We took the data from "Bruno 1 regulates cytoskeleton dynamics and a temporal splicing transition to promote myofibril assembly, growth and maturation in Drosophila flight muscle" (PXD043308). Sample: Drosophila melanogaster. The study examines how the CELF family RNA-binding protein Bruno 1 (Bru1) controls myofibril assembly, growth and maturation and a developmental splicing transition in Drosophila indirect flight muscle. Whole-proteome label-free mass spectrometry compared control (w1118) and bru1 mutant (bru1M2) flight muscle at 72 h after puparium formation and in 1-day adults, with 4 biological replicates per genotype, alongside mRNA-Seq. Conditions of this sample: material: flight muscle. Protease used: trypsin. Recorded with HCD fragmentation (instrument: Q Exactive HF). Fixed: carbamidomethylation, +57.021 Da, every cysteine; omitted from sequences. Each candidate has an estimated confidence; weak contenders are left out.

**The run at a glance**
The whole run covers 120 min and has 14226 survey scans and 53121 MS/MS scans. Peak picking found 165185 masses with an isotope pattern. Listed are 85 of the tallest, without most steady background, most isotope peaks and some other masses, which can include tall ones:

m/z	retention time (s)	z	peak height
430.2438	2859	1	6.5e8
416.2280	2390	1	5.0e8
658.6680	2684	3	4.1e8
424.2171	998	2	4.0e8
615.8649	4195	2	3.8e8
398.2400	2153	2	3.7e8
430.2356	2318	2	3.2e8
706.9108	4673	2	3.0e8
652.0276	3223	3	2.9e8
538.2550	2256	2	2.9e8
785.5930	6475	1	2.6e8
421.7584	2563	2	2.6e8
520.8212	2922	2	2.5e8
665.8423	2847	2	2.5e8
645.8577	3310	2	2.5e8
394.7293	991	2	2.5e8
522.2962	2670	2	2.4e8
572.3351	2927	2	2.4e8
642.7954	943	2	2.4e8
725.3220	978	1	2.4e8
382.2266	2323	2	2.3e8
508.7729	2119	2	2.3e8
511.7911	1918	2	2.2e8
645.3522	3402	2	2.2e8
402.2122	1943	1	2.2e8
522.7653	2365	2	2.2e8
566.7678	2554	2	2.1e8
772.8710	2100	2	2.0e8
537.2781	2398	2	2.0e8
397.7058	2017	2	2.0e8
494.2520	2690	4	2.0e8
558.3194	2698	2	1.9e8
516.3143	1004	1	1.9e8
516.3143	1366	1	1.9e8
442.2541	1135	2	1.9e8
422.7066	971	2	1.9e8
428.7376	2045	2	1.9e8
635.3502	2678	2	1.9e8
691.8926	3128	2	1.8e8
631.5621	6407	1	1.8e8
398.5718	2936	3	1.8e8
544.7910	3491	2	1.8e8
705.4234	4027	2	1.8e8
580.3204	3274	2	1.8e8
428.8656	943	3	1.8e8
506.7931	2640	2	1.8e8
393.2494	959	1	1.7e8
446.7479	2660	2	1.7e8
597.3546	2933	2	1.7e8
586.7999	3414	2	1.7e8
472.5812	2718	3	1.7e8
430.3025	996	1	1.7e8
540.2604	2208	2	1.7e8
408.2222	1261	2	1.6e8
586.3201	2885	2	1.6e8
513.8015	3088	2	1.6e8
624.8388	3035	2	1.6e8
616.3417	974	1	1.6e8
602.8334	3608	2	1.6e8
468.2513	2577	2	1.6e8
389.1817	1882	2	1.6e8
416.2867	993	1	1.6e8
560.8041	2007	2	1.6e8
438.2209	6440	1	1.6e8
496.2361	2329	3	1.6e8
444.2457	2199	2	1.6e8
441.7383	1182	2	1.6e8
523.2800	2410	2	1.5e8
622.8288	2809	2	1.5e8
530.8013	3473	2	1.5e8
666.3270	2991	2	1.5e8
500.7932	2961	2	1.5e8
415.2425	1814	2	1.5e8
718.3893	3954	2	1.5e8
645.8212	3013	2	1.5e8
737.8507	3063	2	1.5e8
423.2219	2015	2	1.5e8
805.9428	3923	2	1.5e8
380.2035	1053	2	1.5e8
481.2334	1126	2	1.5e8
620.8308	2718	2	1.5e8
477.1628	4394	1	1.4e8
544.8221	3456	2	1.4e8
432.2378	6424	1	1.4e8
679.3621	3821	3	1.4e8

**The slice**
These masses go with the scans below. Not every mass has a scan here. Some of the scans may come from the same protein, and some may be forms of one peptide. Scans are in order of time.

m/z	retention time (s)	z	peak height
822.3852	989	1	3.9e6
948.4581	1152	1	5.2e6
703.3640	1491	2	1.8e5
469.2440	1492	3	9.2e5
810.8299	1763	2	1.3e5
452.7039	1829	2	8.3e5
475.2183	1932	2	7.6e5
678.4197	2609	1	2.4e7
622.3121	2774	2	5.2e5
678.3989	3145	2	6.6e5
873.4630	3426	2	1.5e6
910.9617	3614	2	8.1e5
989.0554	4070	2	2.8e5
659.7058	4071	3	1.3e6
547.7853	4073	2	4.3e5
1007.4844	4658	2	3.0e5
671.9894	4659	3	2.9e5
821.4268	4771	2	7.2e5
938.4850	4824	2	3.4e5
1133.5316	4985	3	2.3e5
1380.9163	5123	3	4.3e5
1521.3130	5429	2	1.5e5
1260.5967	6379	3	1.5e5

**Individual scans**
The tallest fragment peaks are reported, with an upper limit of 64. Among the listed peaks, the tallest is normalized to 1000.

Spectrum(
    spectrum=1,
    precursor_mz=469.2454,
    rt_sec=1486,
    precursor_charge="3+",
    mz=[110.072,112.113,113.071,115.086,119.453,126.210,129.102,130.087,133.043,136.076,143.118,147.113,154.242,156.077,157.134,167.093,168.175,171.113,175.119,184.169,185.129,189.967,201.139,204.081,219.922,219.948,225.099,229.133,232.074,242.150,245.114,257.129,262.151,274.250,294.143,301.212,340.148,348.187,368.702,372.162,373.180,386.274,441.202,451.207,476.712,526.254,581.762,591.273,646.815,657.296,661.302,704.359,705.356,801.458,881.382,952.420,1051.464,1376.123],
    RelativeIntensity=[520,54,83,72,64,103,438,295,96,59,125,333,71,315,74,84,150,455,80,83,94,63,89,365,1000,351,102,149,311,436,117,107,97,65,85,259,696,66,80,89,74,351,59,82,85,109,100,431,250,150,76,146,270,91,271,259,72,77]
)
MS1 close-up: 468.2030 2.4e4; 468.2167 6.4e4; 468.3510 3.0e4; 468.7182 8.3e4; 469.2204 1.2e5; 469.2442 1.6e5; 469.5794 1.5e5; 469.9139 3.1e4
Ion assignments: y1 +K (147.113), y3 +NS (348.187), y6 +GHD (657.296), y8 +SH (881.382), y8++ (441.202), y9 +A (952.420), y9++ (476.712), y10++ +V (526.254), y13++ +GAL (646.815), b2 +IG (171.113), b3 +A (242.150), y1-H2O (129.102), y1-NH3 (130.087), a2 (143.118), H immonium (110.072)
Proposed sequence: IGALVASHGHDNSK [confident, 99%]

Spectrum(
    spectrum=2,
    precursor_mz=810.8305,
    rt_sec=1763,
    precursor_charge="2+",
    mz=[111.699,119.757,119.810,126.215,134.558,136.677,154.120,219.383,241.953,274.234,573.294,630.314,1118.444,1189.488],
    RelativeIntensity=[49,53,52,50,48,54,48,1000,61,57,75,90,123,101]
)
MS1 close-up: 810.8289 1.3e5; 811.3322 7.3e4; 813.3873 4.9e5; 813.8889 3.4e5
Ion assignments: y5 (573.294), y6 +G (630.314), y10 (1118.444), y11 +A (1189.488)
Proposed sequence: TDNTAEDDEGPAEEK [fairly confident, 90%]

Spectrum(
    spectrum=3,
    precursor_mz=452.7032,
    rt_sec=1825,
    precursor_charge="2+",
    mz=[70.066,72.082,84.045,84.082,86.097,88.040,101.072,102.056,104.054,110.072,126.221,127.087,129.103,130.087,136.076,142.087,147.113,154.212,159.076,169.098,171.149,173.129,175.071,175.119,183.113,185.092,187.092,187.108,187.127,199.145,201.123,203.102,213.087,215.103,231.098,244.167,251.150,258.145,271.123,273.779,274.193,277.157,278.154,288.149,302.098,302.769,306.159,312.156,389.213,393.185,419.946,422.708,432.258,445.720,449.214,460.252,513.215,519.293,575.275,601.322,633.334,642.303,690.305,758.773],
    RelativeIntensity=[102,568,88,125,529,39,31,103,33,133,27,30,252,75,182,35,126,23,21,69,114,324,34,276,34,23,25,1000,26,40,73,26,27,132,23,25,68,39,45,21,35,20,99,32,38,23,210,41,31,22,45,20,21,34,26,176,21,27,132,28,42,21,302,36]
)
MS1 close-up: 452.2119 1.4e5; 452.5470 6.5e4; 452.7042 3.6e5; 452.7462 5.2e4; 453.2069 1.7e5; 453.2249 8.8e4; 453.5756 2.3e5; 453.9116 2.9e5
Ion assignments: y1 +R (175.119), y3 +VD (389.213), y4 +A (460.252), y5 +D (575.275), y6 +D (690.305), b2 +DV (215.103), a1 (88.040), a2 (187.108), int. DDA (302.098), V immonium (72.082)
Proposed sequence: DVDDAVDR [confident, 98%]

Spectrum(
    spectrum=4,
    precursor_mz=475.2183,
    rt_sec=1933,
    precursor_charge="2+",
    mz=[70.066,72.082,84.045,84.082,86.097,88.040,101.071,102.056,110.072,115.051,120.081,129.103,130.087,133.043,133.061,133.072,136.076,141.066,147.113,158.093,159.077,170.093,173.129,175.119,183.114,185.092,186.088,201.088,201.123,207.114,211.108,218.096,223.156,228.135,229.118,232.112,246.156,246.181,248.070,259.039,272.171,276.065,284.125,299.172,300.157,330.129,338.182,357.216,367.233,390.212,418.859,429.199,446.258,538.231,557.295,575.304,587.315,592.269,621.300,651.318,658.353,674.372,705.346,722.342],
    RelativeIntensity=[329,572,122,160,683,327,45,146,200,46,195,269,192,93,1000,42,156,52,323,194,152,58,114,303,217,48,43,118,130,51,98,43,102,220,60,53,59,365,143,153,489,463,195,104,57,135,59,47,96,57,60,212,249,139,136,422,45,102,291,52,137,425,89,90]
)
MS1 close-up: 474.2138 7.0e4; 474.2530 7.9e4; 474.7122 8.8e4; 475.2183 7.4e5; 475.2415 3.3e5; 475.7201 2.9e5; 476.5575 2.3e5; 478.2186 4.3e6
Ion assignments: y1 +K (147.113), y2 +V (246.181), y4 +AE (446.258), y5 +E (575.304), y6 +V (674.372), b2 +DC (276.065), y1-H2O (129.103), y1-NH3 (130.087), y3-H2O (357.216), y5-H2O (557.295), a1 (88.040), a2 (248.070), int. VEA (300.157), int. EAE (330.129), int. VEAE (429.199), V immonium (72.082), E-H2O immonium (84.045), K-NH3 immonium (84.082), E immonium (102.056), C(cam) immonium (133.043)
Proposed sequence: DCVEAEVK [confident, 99%]

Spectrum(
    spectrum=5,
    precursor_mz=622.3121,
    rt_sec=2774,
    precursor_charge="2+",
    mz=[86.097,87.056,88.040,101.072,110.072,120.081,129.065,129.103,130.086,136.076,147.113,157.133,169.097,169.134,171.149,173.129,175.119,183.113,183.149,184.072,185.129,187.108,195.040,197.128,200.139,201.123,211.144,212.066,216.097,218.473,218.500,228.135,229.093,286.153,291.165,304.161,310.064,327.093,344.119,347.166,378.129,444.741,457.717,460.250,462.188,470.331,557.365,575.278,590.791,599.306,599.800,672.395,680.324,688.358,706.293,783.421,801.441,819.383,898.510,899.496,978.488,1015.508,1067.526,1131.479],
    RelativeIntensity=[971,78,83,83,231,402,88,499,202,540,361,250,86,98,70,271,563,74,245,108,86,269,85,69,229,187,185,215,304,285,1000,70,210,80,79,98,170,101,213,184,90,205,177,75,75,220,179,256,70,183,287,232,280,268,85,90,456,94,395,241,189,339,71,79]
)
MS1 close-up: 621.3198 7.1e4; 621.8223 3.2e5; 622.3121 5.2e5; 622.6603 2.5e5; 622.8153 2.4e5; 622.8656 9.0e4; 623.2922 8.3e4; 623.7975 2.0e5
Ion assignments: y1 +K (147.113), y4 +PLL (470.331), y5 +S (557.365), y6 +D (672.395), y7 +E (801.441), b2 +NN (229.093), b3 +D (344.119), y1-H2O (129.103), y1-NH3 (130.086), y7-H2O (783.421), b2-NH3 (212.066), b3-NH3 (327.093), a1 (87.056), L/I immonium (86.097), D immonium (88.040)
Proposed sequence: NNDVEDSPLLK [confident, 99%]

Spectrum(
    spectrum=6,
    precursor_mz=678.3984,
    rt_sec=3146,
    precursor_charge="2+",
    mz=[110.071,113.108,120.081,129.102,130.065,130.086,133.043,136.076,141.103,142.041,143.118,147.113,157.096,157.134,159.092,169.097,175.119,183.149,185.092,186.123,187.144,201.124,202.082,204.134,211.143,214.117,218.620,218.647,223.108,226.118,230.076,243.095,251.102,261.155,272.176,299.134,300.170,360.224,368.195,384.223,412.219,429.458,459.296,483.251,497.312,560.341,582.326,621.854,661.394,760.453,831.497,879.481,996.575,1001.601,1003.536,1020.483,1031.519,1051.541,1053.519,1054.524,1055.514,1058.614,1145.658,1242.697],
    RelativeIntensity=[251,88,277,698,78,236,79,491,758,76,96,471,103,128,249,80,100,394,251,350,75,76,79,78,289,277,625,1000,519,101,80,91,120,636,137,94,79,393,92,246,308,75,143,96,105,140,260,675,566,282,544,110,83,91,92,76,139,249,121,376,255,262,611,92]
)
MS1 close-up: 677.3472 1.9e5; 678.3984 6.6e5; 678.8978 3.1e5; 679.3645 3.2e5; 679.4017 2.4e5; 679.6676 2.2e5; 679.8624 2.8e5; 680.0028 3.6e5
Ion assignments: y1 +K (147.113), y2 +N (261.155), y3 +V (360.224), y4 +V (459.296), y5 +T (560.341), y6 +T (661.394), y7 +V (760.453), y8 +A (831.497), y10 +GL (1001.601), y11 +G (1058.614), y12 +S (1145.658), y13 +P (1242.697), y13++ (621.854), b2 +LP (211.143), b5 +SGG (412.219), b11 (996.575), y1-H2O (129.102), y1-NH3 (130.086), b10-H2O (879.481), a2 (183.149), a5 (384.223), int. SGG (202.082), int. PSGG (299.134)
Proposed sequence: LPSGGLAVTTVVNK [confident, 99%]

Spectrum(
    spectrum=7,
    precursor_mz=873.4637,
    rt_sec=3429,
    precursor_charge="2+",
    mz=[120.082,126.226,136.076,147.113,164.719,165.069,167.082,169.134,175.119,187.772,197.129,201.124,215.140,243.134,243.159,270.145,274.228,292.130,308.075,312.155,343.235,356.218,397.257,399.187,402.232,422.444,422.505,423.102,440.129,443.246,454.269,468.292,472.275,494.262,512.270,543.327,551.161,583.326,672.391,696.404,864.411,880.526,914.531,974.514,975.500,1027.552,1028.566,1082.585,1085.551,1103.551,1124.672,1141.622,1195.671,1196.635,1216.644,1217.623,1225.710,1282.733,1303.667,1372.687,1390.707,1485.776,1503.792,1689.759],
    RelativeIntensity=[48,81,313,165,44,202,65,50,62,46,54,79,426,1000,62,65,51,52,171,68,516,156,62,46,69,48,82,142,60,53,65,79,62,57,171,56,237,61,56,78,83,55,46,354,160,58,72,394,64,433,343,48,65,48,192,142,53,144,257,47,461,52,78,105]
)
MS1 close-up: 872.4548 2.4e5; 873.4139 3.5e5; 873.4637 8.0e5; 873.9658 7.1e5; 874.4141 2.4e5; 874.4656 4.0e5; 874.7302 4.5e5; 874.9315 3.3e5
Ion assignments: y1 +K (147.113), y3 +PV (343.235), y4 +E (472.275), y6 +SL (672.391), y9 +TNS (974.514), y10 +E (1103.551), y11 +I (1216.644), y12 +S (1303.667), y13 +S (1390.707), y14 +I (1503.792), b2 +IE (243.134), b3 +I (356.218), b4 +S (443.246), y4-H2O (454.269), y10-H2O (1085.551), y13-H2O (1372.687), y14-H2O (1485.776), b5-H2O (512.270), a2 (215.140), int. PV-CO (169.134), int. PV (197.129), int. IS (201.124)
Proposed sequence: IEISSIETNSSLEPVK [confident, 99%]

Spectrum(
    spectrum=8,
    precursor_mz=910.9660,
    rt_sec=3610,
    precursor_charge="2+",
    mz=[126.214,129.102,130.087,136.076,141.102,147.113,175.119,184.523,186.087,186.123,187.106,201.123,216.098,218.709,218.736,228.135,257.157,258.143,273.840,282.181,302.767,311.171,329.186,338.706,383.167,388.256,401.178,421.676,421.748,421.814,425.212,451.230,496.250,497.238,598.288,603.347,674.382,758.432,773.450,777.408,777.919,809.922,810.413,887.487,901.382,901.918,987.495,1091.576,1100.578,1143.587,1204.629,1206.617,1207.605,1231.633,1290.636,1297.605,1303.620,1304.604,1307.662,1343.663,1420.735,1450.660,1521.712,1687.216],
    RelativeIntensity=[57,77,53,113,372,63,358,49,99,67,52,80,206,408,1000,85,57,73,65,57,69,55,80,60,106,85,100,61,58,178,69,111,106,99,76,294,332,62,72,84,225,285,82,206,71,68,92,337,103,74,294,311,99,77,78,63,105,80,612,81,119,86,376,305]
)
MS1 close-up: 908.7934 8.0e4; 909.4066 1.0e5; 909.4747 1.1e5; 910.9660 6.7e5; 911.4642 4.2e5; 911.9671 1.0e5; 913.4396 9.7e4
Ion assignments: y1 +K (147.113), y3 +LQ (388.256), y5 +SQ (603.347), y6 +A (674.382), y7 +V (773.450), y8 +N (887.487), y10 +GF (1091.576), y11 +D (1206.617), y12 +T (1307.662), y13 +L (1420.735), b3 +GGA (186.087), b5 +NT (401.178), y1-H2O (129.102), y1-NH3 (130.087), y2-NH3 (258.143), y12-NH3 (1290.636), y15-NH3++ (809.922), b5-H2O (383.167), b6-H2O (496.250), b6-NH3 (497.238), b7-NH3 (598.288)
Proposed sequence: GGANTLTDGFNVASQLQK [fairly confident, 90%]

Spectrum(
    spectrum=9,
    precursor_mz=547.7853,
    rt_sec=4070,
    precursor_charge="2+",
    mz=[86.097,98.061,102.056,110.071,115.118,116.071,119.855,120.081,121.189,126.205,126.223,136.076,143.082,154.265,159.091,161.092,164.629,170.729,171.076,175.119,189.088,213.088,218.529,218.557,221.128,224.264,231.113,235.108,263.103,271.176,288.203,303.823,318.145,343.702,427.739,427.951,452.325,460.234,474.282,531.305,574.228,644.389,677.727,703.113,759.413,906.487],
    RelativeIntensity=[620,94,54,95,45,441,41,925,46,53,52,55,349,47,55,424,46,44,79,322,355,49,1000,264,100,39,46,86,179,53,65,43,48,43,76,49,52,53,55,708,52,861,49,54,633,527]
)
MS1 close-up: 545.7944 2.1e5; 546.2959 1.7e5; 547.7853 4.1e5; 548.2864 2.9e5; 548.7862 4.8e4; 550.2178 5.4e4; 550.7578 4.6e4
Ion assignments: y1 +R (175.119), y2 +L (288.203), y3 +W (474.282), y4 +G (531.305), y5 +L (644.389), y6 +D (759.413), y7 +F (906.487), b2 +ST (189.088), y2-NH3 (271.176), b2-H2O (171.076), b3-H2O (318.145), a2 (161.092), int. FD-CO (235.108), int. FD (263.103), L/I immonium (86.097), F immonium (120.081), W immonium (159.091)
Proposed sequence: STFDLGWLR [confident, 99%]

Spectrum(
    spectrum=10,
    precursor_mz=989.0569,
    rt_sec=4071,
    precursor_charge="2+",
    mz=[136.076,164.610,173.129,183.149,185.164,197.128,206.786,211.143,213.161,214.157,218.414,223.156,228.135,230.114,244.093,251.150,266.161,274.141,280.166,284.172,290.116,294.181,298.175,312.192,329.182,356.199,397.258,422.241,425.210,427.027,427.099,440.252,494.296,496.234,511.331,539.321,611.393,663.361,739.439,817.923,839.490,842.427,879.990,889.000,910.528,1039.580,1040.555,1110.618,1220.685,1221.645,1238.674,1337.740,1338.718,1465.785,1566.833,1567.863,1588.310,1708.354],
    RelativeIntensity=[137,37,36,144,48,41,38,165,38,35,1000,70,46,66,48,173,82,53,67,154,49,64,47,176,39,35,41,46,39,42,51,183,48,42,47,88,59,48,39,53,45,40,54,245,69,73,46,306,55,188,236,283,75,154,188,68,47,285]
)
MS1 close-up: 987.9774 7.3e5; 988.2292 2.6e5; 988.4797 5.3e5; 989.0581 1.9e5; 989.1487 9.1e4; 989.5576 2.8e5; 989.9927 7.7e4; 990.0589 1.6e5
Ion assignments: y2 +HK (284.172), y3 +L (397.258), y5 +TL (611.393), y7 +DL (839.490), y8 +A (910.528), y9 +E (1039.580), y10 +A (1110.618), y11 +Q (1238.674), y12 +V (1337.740), y13 +Q (1465.785), y14 +T (1566.833), y16++ +PL (889.000), b3 +ISP (298.175), b7 (739.439), y2-H2O (266.161), y11-H2O (1220.685), y11-NH3 (1221.645), y16-H2O++ (879.990), b3-H2O (280.166), b5-H2O (494.296), a2 (173.129), int. PLT-H2O (294.181), int. PLT (312.192), int. TQV (329.182), int. PLTQ (440.252), int. PLTQV (539.321)
Proposed sequence: ISPLTQVQAEADLTLLHK [confident, 99%]

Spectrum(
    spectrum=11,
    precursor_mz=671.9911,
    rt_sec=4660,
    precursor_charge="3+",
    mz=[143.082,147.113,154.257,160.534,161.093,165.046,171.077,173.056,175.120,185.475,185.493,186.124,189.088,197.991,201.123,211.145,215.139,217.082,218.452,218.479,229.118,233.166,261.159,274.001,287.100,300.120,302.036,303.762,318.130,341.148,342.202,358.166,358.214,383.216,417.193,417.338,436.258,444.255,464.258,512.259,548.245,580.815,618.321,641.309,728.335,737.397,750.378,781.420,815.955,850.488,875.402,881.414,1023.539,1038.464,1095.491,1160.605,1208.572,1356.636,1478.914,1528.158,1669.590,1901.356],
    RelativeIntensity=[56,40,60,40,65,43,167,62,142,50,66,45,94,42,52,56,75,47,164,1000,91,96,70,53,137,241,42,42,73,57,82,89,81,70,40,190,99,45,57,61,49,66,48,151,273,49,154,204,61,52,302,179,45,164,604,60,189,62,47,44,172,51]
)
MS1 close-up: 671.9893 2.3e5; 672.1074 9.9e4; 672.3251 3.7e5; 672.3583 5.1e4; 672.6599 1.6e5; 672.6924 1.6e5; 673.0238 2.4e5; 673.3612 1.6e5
Ion assignments: y1 +R (175.120), y3 +AH (383.216), y4 +E (512.259), y6 +SE (728.335), y7 +F (875.402), y8 +Y (1038.464), y9 +G (1095.491), y9++ (548.245), y10 +L (1208.572), b2 +TS (189.088), b3 +E (318.130), b2-H2O (171.077), b3-H2O (300.120), a2 (161.093), int. VEL (342.202)
Proposed sequence: TSEVELFLGYFSEEAHR [confident, 99%]

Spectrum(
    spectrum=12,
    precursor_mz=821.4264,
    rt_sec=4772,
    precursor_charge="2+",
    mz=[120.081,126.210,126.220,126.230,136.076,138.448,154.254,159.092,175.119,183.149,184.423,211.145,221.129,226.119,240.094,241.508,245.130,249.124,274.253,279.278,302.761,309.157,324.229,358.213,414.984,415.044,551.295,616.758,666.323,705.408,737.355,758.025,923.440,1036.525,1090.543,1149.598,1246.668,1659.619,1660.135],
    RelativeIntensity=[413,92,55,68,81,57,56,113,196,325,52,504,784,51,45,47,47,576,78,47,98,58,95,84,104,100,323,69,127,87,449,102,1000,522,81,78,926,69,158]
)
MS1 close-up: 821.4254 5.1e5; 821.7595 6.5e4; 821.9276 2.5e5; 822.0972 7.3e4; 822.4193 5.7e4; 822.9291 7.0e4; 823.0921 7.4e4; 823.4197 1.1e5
Ion assignments: y1 +R (175.119), y4 +YNV (551.295), y5 +D (666.323), y6 +A (737.355), y7 +W (923.440), y8 +I (1036.525), y9 +L (1149.598), y10 +P (1246.668), b2 +TF (249.124), a2 (221.129), int. PL-CO (183.149), int. PL (211.145), int. FP (245.130), int. PLI (324.229), int. FPL (358.213), F immonium (120.081), Y immonium (136.076), W immonium (159.092)
Proposed sequence: TFFPLIWADYNVR [confident, 99%]

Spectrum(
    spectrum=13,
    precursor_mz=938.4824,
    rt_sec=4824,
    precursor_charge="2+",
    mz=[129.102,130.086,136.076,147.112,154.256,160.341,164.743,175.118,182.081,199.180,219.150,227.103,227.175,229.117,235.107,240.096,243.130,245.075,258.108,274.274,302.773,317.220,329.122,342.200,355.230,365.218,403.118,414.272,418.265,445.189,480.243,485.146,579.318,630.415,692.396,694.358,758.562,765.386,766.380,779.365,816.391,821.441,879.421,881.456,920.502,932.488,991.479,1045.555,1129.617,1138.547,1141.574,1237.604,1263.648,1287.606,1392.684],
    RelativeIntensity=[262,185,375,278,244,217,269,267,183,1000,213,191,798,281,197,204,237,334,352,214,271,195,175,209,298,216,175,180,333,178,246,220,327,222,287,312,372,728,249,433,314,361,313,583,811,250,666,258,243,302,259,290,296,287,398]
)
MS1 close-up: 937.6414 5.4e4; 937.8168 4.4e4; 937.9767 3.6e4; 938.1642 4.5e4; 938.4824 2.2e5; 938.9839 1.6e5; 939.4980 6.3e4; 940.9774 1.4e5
Ion assignments: y1 +K (147.112), y3 +AF (365.218), y4 +D (480.243), y5 +V (579.318), y6 +I (692.396), y7 +E (821.441), y8 +V (920.502), y11 +DEV (1263.648), y12 +E (1392.684), b2 +IL (227.175), b3 +Q (355.230), y1-H2O (129.102), y1-NH3 (130.086), y14-H2O++ (816.391), a2 (199.180), int. VEI (342.200)
Proposed sequence: ILQEEDEVVEIVDAFK [confident, 99%]

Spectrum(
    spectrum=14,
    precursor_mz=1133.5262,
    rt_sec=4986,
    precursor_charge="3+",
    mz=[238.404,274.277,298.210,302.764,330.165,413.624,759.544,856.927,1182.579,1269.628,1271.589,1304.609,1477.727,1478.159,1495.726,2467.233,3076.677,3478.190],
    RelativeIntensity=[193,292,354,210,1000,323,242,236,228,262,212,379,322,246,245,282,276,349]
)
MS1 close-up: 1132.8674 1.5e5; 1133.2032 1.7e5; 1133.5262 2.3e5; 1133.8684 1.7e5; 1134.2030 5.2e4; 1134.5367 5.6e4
Ion assignments: y11 (1269.628), y15++ (856.927), y20++ (1182.579), y22++ +DE (1304.609), b3 +SLE (330.165)
Proposed sequence: SLELSCVDELNNYFSLQDHASDELDELLK selected as M+2 [tentative, 40%] / SLELSCVDELNN(deam)YFSLQDHASDELDELLK selected as M+1 [doubtful, 10%] / SLELSCVDELN(deam)NYFSLQDHASDELDELLK selected as M+1 [doubtful, 10%] / something unlisted [tentative, 40%]
A deamidated peptide is hard to tell from a heavier isotope of the unmodified one.

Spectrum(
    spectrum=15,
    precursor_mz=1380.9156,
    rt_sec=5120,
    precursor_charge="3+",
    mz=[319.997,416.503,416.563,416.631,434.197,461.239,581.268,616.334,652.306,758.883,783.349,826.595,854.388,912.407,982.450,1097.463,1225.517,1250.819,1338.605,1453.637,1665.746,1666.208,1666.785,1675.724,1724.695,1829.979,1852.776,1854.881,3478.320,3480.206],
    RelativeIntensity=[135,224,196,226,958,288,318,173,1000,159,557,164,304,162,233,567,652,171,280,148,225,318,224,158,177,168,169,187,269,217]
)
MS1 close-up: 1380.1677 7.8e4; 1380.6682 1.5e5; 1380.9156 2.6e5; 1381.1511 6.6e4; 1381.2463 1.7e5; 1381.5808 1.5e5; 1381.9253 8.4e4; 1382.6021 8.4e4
Ion assignments: no assignments
Proposed sequence: no peptide assigned

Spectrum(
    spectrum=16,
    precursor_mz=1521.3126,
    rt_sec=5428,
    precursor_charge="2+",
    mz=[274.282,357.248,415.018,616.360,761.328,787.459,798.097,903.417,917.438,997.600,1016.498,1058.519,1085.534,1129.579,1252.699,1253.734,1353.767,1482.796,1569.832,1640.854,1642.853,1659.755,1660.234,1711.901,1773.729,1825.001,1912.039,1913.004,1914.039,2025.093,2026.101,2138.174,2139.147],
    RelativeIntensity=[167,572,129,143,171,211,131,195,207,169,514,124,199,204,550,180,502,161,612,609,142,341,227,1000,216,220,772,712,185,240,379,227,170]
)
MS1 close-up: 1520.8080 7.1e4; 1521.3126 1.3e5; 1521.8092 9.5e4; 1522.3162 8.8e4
Ion assignments: y3 +PLK (357.248), y7 (787.459), y9 +PI (997.600), y12 +GPT (1252.699), y13 +T (1353.767), y14 +E (1482.796), y15 +S (1569.832), y16 +A (1640.854), y17 +A (1711.901), y18 +I (1825.001), y19 +S (1912.039), y20 +L (2025.093), y21 +L (2138.174), b8 (903.417), b9 +L (1016.498), b10 +L (1129.579), y20 iso1 (2026.101)
Proposed sequence: VDGDFQQLLLSIAASETGPTPITDLTPLK selected as M+1 [fairly confident, 90%]

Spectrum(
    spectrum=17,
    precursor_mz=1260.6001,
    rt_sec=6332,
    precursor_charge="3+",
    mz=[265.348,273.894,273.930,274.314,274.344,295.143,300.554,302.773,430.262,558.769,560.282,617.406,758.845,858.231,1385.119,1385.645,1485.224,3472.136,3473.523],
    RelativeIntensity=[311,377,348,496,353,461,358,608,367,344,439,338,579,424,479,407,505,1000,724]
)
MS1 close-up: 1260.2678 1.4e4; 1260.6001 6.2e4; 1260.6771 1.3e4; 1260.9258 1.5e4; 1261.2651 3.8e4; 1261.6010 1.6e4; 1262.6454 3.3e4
Ion assignments: no assignments
Proposed sequence: no confident match

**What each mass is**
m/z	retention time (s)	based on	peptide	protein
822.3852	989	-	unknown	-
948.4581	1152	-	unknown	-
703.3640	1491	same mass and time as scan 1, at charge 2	IGALVASHGHDNSK	LD30995p (Q9VI64)
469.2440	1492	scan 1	IGALVASHGHDNSK	LD30995p (Q9VI64)
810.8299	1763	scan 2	TDNTAEDDEGPAEEK	indra
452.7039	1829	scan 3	DVDDAVDR	LD30995p (Q9VI64)
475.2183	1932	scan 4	DCVEAEVK	LD30995p (Q9VI64)
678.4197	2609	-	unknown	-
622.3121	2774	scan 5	NNDVEDSPLLK	GH07959p (Q9VLU7)
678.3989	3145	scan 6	LPSGGLAVTTVVNK	LD30995p (Q9VI64)
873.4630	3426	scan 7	IEISSIETNSSLEPVK	GH07959p (Q9VLU7)
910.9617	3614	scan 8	GGANTLTDGFNVASQLQK	EG:BACR7A4.9
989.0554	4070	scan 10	ISPLTQVQAEADLTLLHK	LD30995p (Q9VI64)
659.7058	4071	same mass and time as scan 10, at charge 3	ISPLTQVQAEADLTLLHK	LD30995p (Q9VI64)
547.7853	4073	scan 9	STFDLGWLR	EG:BACR7A4.9
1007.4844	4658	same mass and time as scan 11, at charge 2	TSEVELFLGYFSEEAHR	Endoplasmic reticulum lectin 1 (Q9VKC7)
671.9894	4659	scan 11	TSEVELFLGYFSEEAHR	Endoplasmic reticulum lectin 1 (Q9VKC7)
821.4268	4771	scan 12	TFFPLIWADYNVR	GH07959p (Q9VLU7)
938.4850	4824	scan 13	ILQEEDEVVEIVDAFK	indra
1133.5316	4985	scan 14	SLELSCVDELNNYFSLQDHASDELDELLK selected as M+2 (only a guess)	LD30995p (Q9VI64), if the peptide is right
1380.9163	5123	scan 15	unknown	-
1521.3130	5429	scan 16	VDGDFQQLLLSIAASETGPTPITDLTPLK selected as M+1	Endoplasmic reticulum lectin 1 (Q9VKC7)
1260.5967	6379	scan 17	unknown	-

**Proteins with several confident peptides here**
- Scans 1, 3, 4, 6 and 10: 5 peptides of LD30995p (Dmel\CG10098, Q9VI64). These scans cover residues 120-141, 174-187, 282-299 and 343-350 of its 353 residues. Scan 14 may belong here too.
- Scans 2 and 13: 2 peptides of Zinc finger protein indra (indra, Q8IRH5). These scans cover residues 527-557 of its 733 residues.
- Scans 5, 7 and 12: 3 peptides of GH07959p (Dmel\CG7227, Q9VLU7). These scans cover residues 414-426 and 477-503 of its 518 residues.
- Scans 8 and 9: 2 peptides of EG:BACR7A4.9 protein (EG:BACR7A4.9, Q9NF72). These scans cover residues 197-205 and 343-360 of its 504 residues.
- Scans 11 and 16: 2 peptides of Endoplasmic reticulum lectin 1 (Dmel\CG6766, Q9VKC7). These scans cover residues 320-348 and 382-398 of its 525 residues.